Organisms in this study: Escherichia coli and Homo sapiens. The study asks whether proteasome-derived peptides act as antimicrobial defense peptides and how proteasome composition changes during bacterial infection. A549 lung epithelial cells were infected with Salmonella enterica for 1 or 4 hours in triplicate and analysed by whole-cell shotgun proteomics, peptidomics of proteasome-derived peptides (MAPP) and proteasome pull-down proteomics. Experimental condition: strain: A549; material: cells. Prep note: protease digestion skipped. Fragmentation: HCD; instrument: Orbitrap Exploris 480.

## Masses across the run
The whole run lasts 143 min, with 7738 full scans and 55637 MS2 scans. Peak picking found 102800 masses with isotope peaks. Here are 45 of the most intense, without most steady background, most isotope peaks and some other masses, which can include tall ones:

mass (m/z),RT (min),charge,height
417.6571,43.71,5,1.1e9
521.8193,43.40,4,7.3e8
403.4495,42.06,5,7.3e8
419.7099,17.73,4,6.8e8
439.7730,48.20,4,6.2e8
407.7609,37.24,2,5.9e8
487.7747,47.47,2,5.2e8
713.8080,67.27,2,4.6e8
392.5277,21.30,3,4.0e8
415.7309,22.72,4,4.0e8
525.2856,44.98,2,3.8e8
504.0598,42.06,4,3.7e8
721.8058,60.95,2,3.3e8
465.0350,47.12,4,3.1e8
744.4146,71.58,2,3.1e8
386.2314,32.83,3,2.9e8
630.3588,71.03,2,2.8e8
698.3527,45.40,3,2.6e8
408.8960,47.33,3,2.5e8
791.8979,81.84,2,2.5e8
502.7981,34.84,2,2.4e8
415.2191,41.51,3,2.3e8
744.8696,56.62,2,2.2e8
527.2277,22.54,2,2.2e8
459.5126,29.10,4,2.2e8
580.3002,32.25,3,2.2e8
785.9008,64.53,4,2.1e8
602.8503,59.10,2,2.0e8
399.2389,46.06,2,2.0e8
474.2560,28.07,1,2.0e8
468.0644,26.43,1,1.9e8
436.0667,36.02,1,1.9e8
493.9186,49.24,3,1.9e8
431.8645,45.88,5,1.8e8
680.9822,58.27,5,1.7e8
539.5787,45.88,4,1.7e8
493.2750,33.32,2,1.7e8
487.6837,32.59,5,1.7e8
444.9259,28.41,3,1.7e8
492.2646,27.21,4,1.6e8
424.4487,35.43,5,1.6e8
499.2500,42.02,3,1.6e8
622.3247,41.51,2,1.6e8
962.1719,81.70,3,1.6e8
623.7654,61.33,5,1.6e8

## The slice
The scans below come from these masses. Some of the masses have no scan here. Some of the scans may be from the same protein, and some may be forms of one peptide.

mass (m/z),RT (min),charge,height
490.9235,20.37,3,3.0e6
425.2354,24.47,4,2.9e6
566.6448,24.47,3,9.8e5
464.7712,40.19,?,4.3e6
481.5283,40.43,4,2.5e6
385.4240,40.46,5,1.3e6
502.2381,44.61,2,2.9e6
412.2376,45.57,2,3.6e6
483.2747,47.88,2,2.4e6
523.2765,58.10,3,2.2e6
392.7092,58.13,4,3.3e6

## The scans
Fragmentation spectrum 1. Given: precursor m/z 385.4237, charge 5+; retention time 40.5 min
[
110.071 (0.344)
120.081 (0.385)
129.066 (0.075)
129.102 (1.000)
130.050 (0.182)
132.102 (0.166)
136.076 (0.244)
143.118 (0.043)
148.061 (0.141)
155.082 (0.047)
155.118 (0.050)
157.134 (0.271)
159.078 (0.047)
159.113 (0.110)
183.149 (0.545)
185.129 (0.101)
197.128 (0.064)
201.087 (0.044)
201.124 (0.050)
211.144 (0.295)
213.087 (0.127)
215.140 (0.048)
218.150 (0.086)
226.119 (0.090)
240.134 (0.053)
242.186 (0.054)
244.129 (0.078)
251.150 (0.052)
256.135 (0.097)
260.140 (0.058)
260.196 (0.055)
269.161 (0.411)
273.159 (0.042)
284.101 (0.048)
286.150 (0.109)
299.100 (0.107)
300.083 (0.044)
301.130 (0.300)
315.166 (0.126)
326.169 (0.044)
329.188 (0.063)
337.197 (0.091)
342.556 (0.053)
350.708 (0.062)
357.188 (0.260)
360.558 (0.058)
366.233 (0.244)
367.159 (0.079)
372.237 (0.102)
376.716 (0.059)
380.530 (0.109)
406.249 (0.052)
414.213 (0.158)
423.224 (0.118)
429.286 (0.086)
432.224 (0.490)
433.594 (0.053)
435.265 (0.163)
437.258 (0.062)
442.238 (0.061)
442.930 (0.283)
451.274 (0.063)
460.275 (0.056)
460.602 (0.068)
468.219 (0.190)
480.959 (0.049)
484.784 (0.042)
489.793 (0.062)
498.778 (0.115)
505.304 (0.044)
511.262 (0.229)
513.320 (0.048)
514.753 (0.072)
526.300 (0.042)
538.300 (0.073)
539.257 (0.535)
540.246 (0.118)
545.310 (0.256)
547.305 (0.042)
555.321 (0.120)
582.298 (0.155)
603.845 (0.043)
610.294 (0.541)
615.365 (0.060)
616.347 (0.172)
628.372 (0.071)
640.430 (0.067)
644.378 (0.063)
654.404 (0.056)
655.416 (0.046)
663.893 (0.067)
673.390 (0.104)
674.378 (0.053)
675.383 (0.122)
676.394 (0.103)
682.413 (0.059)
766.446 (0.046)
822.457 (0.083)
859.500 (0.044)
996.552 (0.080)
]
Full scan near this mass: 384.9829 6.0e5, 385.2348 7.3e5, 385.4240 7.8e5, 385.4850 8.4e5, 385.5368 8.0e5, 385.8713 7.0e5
Fragment assignments:
110.071  imm H
132.102  y1
315.166  b3
676.394  y11++
226.119  b2-H2O
244.129  b2
451.274  y11+++
654.404  y5
260.196  y2
242.186  y2-H2O
505.304  y8++
526.300  y4
Candidate peptides: {"KDAASVDKVLELKEHKL": "highly likely, 85%"}

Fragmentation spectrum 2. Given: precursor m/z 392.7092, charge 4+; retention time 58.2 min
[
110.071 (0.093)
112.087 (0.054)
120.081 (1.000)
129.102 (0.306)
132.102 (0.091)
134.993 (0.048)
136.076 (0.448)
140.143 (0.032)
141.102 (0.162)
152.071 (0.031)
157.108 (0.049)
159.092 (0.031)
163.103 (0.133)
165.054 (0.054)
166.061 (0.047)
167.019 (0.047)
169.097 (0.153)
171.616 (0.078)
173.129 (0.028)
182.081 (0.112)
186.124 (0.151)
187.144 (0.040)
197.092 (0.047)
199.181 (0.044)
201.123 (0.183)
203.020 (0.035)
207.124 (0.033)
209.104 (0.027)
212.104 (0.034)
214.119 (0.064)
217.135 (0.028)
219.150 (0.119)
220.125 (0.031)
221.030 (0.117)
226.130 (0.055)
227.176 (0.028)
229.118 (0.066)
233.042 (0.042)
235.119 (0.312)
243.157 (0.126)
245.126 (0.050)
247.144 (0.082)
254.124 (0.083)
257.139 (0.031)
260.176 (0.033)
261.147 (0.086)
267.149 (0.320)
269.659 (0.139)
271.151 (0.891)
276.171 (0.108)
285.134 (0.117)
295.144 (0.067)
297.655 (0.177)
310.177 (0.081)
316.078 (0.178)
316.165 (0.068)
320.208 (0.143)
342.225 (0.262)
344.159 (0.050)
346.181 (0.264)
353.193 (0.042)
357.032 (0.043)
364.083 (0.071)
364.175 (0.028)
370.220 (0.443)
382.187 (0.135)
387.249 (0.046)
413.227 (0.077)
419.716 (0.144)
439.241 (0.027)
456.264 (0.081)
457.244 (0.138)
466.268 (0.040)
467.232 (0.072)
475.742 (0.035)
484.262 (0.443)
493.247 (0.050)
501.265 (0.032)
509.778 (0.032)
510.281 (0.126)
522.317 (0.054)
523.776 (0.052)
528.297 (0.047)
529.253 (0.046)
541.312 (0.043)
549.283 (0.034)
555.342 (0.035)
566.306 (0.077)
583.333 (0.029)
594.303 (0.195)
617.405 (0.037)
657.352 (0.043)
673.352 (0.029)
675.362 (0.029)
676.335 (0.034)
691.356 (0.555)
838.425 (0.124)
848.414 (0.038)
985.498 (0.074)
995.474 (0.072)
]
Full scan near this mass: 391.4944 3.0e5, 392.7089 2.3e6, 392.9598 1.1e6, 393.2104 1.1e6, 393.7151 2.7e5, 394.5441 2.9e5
Fragment assignments:
120.081  imm F
271.151  b2
691.356  y5
136.076  imm Y
370.220  b3
484.262  b4
267.149  internal FF-CO
235.119  internal PH
346.181  y5++
342.225  a3
594.303  y4
297.655  y4++
186.124  internal NV-CO
419.716  y6++
457.244  y3
382.187  internal FPH
510.281  internal PHFK
243.157  a2
838.425  y6
219.150  internal VF-CO
285.134  internal HF
182.081  y1
276.171  internal FK
110.071  imm H
254.124  b2-NH3
247.144  internal VF
310.177  y2
413.227  internal HFK
566.306  b5-NH3
985.498  y7
467.232  b4-NH3
295.144  internal FF
214.119  internal NV
112.087  imm R-NH3
493.247  y7++
245.126  internal FP
529.253  internal FFPH
353.193  b3-NH3
207.124  internal PH-CO
257.139  internal HF-CO
583.333  b5
217.135  internal FP-CO
439.241  b7++
Candidate peptides: {"RNVNVFFPHFKY": "almost certain, 99%"}

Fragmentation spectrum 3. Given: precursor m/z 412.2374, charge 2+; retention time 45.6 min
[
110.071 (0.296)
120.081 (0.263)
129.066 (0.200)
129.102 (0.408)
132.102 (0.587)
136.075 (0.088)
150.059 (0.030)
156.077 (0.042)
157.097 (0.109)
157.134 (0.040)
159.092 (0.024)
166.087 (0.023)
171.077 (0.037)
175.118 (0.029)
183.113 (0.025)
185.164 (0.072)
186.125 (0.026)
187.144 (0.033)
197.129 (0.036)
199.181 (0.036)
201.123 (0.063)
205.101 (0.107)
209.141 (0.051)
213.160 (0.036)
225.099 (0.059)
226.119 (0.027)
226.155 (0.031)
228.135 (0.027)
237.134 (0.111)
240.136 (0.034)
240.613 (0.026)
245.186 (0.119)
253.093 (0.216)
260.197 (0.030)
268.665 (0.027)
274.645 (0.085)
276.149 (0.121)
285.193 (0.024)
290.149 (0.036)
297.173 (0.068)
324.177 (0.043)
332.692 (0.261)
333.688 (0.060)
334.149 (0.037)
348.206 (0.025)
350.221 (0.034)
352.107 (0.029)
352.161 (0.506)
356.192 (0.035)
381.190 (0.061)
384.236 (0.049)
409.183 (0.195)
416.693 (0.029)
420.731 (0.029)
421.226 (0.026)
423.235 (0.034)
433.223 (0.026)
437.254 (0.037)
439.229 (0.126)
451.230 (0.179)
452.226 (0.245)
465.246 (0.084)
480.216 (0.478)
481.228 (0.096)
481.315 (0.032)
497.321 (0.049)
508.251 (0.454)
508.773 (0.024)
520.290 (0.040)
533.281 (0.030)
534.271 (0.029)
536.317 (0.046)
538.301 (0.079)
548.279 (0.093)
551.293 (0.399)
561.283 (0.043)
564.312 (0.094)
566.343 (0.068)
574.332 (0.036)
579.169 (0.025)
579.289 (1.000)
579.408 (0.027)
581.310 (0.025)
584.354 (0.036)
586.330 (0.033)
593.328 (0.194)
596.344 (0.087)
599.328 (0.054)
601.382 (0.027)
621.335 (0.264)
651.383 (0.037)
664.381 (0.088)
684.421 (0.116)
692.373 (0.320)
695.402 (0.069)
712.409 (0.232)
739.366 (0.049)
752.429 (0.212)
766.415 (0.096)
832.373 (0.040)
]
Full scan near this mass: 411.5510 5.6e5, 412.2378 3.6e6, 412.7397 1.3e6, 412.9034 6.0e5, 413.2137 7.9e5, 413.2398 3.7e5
Fragment assignments:
579.289  b6
132.102  y1
352.161  internal VDH
480.216  b5
551.293  a6
692.373  b7
110.071  imm H
452.226  a5
752.429  y7
129.066  b2
409.183  internal GVDH
451.230  internal VDHV
245.186  y2
664.381  a7
596.344  y5
465.246  internal DHVI
695.402  y6
561.283  b6-H2O
290.149  b6++
350.221  internal HVI
481.315  y4
228.135  b3
240.613  b5++
348.206  y6++
Candidate peptides: {"AGVDHVIL": "almost certain, 99%"}

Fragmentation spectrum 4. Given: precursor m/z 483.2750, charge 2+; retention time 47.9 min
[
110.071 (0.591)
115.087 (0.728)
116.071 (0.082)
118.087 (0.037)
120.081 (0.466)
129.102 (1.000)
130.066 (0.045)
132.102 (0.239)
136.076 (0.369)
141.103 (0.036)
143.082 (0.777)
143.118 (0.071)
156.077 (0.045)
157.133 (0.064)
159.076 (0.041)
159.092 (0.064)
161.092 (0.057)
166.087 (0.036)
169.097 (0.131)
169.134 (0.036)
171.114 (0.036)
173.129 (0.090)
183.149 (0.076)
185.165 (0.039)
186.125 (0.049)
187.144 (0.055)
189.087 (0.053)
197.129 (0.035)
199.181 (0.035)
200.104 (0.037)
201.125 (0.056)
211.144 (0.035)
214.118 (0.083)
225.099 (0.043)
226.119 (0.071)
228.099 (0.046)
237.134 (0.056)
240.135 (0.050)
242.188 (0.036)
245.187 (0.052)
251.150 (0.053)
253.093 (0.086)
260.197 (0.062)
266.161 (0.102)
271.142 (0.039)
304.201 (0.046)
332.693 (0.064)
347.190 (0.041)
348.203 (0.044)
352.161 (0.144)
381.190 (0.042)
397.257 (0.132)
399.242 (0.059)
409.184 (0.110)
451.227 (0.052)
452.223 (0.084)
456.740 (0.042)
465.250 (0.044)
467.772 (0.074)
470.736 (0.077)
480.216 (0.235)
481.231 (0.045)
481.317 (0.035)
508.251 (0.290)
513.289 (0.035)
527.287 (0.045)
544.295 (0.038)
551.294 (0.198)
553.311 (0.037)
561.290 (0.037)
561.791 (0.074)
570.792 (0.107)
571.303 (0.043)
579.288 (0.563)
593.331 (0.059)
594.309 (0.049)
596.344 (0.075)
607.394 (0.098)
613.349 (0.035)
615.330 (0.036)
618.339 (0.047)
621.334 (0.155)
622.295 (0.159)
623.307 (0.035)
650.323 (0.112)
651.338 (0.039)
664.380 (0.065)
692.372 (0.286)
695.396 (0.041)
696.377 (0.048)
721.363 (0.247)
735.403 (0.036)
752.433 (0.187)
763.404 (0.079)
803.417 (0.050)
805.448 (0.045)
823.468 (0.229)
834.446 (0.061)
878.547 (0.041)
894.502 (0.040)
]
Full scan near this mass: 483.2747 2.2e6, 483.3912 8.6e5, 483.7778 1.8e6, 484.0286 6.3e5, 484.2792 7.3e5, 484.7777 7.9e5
Against scan 3, the neutral mass is about 142.08 Da heavier. The peaks in common include that scan's y1, y2, y4, y5, y6, y6++ and y7. Shifted by that mass: scan 3's b2 to 271.142 (b4 here), b5 to 622.295 (b7 here), b6 to 721.363 (b8 here), b7 to 834.446 (b9 here).
Fragment assignments:
143.082  b2
115.087  a2
110.071  imm H
721.363  b8
132.102  y1
823.468  y8
752.433  y7
622.295  b7
352.161  internal VDH
409.184  internal GVDH
214.118  b3
596.344  y5
834.446  b9
451.227  internal VDHV
245.187  y2
186.125  a3
805.448  y8-H2O
465.250  internal DHVI
348.203  y6++
695.396  y6
894.502  y9
271.142  b4
200.104  internal AAG
481.317  y4
Candidate peptides: {"AAAGVDHVIL": "almost certain, 99%"}

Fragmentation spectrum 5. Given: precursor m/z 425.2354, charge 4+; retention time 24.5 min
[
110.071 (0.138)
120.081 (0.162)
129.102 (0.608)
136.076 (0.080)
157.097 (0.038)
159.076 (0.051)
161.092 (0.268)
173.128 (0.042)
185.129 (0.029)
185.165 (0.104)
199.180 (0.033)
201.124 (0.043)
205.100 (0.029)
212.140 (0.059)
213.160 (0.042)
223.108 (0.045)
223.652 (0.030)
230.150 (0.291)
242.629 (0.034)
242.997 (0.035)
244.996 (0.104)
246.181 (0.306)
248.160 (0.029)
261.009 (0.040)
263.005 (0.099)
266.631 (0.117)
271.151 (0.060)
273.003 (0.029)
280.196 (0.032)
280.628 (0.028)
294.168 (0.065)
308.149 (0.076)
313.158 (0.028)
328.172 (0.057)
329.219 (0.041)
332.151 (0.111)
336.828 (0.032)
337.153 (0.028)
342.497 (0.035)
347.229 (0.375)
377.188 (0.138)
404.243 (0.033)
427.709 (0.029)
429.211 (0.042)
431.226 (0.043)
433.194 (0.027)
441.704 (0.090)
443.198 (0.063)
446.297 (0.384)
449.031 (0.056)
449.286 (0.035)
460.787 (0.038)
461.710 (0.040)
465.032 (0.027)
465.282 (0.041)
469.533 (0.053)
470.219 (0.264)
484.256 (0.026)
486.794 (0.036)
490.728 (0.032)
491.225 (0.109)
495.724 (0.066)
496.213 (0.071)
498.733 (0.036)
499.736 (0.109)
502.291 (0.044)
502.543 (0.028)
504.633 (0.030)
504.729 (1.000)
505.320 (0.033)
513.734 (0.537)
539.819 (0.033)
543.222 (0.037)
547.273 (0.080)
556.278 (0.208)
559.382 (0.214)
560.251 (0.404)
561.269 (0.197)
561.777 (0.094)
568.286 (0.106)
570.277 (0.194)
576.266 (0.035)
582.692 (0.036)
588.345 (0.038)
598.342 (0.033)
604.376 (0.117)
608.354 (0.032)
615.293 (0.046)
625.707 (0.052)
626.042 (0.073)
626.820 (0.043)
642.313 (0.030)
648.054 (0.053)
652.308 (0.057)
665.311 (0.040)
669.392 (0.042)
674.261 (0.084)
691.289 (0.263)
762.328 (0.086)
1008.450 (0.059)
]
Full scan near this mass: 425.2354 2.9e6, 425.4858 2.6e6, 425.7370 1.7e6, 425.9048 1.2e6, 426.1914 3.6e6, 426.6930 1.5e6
Fragment assignments:
504.729  b9-H2O++
513.734  b9++
446.297  y4
347.229  y3
246.181  y2
230.150  internal TK
470.219  b8++
559.382  y5
561.269  b10-H2O++
570.277  b10++
377.188  b6++
110.071  imm H
568.286  b4
185.165  internal LV-CO
441.704  b7++
294.168  b2
1008.450  b9-H2O
212.140  internal TK-H2O
201.124  internal SI
431.226  b3
626.820  b11++
173.128  internal SI-CO
213.160  internal LV
329.219  y3-H2O
461.710  b8-NH3++
280.196  y5++
223.652  y4++
313.158  b5++
433.194  b7-NH3++
Candidate peptides: {"HRHHGQEGSILVTKV": "almost certain, 99%"}

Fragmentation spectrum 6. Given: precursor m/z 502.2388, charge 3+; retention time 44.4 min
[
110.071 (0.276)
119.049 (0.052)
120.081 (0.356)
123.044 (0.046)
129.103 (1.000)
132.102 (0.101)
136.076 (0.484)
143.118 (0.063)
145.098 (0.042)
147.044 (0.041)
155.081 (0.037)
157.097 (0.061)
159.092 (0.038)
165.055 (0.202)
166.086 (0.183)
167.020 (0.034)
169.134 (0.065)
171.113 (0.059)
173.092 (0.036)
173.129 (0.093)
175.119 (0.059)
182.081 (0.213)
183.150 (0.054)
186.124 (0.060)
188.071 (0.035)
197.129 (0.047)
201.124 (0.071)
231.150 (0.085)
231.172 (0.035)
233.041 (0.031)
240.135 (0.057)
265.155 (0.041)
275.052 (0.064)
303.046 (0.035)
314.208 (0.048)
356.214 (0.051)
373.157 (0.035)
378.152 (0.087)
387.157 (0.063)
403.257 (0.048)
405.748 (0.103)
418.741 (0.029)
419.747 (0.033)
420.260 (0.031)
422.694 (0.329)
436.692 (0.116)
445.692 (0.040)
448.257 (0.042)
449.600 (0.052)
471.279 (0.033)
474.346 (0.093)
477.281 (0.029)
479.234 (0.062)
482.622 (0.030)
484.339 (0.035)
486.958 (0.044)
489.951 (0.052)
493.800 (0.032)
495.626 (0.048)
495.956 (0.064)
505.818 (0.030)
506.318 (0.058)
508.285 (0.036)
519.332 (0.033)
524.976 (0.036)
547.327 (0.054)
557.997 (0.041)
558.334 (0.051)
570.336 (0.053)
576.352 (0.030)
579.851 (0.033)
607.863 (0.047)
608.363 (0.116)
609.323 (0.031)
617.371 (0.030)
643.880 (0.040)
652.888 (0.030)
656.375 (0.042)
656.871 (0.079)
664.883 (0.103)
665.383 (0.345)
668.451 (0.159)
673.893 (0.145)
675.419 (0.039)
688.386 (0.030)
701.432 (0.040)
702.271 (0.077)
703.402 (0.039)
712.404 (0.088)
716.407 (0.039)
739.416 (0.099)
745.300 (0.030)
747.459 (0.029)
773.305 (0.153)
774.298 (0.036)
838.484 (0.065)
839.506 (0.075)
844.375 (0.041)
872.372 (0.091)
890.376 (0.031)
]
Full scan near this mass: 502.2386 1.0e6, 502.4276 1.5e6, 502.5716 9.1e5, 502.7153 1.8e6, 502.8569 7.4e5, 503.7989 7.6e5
Fragment assignments: none made
Candidate peptides: no reliable match

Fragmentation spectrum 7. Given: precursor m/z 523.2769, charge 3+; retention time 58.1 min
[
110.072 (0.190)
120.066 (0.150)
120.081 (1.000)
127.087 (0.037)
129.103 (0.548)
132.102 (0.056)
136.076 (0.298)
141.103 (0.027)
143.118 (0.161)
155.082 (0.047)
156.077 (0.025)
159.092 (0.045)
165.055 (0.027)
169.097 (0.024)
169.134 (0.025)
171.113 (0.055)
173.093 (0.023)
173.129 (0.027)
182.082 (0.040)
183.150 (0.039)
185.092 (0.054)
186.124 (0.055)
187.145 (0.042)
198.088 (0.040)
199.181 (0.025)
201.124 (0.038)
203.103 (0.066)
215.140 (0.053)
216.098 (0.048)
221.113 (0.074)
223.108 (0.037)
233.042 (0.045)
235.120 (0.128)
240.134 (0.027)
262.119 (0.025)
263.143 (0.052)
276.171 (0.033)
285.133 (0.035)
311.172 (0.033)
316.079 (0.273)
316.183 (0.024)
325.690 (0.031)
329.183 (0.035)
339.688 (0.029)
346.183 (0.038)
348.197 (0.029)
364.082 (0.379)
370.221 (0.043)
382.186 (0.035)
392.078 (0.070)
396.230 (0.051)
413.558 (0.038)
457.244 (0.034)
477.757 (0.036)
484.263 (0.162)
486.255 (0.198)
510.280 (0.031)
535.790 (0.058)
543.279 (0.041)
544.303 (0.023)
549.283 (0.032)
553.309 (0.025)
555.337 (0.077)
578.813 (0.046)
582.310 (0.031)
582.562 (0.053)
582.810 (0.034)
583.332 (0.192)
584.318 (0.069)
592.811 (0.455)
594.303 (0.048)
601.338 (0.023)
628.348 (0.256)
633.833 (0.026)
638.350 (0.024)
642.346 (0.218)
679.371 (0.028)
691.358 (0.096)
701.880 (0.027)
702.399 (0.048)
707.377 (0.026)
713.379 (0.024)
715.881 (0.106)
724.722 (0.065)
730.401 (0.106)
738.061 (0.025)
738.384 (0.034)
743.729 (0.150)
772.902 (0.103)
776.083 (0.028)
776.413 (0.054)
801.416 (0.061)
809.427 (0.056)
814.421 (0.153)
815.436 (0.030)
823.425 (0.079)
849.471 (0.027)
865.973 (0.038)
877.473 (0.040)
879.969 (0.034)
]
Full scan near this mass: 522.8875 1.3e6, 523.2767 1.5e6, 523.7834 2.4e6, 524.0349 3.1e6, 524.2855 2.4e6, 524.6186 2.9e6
Same neutral mass as scan 2, in a different charge state and at about the same time. Recurring here: that scan's b3, b4, b5, y1, y3, y4, y5 and y5++.
Fragment assignments:
120.081  imm F
136.076  imm Y
583.332  b5
110.072  imm H
484.263  b4
730.401  b6
691.358  y5
555.337  a5
594.303  y4
370.221  b3
877.473  b7
182.082  y1
346.183  y5++
382.186  internal FPH
457.244  y3
510.280  internal PHFK
849.471  a7
713.379  b6-NH3
Candidate peptides: {"RNVNVFFPHFKY": "almost certain, 99%"}

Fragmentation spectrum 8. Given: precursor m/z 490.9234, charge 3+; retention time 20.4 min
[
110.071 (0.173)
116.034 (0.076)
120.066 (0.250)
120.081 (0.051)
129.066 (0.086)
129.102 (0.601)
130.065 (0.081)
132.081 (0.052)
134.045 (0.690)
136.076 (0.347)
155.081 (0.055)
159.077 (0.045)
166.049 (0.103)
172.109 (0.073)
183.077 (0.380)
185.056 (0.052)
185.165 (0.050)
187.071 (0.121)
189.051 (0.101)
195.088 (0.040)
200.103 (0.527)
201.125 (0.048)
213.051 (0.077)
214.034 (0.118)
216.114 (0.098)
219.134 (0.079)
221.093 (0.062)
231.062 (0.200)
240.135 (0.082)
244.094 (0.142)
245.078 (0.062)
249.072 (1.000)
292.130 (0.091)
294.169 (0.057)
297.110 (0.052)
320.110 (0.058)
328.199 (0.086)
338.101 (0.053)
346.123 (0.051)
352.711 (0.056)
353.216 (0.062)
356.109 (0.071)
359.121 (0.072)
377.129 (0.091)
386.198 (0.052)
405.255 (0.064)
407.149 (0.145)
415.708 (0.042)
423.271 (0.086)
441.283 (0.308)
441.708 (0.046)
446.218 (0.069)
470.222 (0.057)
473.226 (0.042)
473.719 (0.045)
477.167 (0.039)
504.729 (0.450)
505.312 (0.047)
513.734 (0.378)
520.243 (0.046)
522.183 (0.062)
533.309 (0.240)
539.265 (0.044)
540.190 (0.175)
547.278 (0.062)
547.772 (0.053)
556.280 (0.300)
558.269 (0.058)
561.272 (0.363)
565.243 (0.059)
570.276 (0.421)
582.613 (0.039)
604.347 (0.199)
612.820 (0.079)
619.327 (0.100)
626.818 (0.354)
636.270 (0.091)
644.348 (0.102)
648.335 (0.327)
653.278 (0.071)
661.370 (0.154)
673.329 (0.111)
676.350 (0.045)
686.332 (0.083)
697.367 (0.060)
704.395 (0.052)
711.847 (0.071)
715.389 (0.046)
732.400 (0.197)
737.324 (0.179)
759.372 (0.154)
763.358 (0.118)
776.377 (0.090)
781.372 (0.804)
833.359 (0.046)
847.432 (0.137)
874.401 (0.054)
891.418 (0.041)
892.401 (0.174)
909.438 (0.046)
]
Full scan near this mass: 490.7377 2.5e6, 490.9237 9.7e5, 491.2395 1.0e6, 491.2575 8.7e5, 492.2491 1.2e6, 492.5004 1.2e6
Compared with scan 5, the neutral mass is about 227.16 Da lighter. Recurring here: that scan's b2, b7++, b8++, b9++, b10++ and b11++. Shifted by that mass: that scan's y3 to 120.066 (y1 here), y4 to 219.134 (y2 here).
Fragment assignments:
504.729  b9-H2O++
570.276  b10++
513.734  b9++
561.272  b10-H2O++
626.818  b11++
120.066  y1
110.071  imm H
216.114  b3++
219.134  y2
470.222  b8++
294.169  b2
201.125  y2-H2O
441.708  b7++
676.350  b12++
Candidate peptides: {"HRHHGQEGSILVT": "almost certain, 99%"}
Apparently also in the isolation window: AQKIYGADD/2 at m/z 490.74, with y1 134.045, b2 200.103, y2 249.072, y3 320.110, b3 328.199, y4 377.129, b4 441.283, y5 540.190, b5 604.347, y6 653.278, b6 661.370, b7 732.400, y7 781.372, b8 847.432, y8 909.438

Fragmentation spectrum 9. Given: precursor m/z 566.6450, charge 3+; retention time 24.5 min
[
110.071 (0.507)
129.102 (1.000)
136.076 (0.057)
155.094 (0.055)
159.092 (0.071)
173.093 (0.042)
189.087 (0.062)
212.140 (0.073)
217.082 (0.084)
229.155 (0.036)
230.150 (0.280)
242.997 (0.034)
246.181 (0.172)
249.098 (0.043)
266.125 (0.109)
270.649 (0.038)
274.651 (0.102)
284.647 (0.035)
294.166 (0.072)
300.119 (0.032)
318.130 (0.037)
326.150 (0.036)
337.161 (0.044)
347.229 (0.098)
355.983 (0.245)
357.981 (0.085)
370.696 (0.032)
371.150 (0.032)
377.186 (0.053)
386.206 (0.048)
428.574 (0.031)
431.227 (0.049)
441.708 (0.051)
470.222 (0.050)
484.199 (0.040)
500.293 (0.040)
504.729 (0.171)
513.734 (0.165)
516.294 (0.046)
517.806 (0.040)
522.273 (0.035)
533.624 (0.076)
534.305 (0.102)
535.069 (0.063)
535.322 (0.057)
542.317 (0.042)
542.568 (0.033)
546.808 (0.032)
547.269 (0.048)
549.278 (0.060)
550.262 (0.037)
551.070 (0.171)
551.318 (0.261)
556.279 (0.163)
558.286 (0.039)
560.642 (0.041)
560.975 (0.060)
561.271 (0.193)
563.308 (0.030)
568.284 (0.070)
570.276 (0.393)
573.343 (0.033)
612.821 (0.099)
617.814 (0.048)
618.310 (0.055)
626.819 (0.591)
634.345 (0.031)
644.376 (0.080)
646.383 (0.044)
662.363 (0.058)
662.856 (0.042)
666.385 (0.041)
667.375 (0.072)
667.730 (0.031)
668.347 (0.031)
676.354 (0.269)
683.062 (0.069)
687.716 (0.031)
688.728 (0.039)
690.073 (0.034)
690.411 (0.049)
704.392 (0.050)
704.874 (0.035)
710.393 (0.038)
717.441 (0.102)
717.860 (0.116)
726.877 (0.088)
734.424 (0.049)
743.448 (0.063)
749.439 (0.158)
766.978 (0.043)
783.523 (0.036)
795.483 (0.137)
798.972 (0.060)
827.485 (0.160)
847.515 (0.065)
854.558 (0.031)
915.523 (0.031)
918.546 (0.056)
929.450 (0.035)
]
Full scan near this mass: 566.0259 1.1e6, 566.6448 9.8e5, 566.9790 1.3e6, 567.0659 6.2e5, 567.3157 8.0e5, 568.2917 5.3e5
The same neutral mass as scan 5, in a different charge state and at about the same time. Shared peaks include scan 5's b6++, b7++, b8++, b9++, b10++, b11++, y2 and y3.
Fragment assignments:
626.819  b11++
110.071  imm H
570.276  b10++
676.354  b12++
561.271  b10-H2O++
246.181  y2
504.729  b9-H2O++
513.734  b9++
347.229  y3
726.877  b13++
294.166  b2
568.284  b4
560.975  p-NH3+++
618.310  b11-NH3++
377.186  b6++
441.708  b7++
470.222  b8++
431.227  b3
617.814  b11-H2O++
560.642  p-H2O+++
229.155  y2-NH3
284.647  b4++
Candidate peptides: {"HRHHGQEGSILVTKV": "almost certain, 99%"}

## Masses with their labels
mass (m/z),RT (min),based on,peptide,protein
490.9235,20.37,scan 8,HRHHGQEGSILVT,GMPPB
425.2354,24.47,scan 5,HRHHGQEGSILVTKV,GMPPB
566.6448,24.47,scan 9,HRHHGQEGSILVTKV,GMPPB
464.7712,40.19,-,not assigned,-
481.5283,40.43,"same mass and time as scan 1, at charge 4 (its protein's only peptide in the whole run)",KDAASVDKVLELKEHKL,HNRNPDL (rests on one peptide)
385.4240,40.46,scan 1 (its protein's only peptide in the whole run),KDAASVDKVLELKEHKL,HNRNPDL (rests on one peptide)
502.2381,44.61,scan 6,not assigned,-
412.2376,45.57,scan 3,AGVDHVIL,GMPPB
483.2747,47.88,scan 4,AAAGVDHVIL,GMPPB
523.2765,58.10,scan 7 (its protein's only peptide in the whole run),RNVNVFFPHFKY,UEVLD (rests on one peptide)
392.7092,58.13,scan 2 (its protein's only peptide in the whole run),RNVNVFFPHFKY,UEVLD (rests on one peptide)

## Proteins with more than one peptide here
- Scans 3, 4, 5, 8 and 9: 4 peptides of Mannose-1-phosphate guanylyltransferase catalytic subunit beta (GMPPB, Q9Y5P6). These scans cover residues 42-51 and 124-138 of its 360 residues.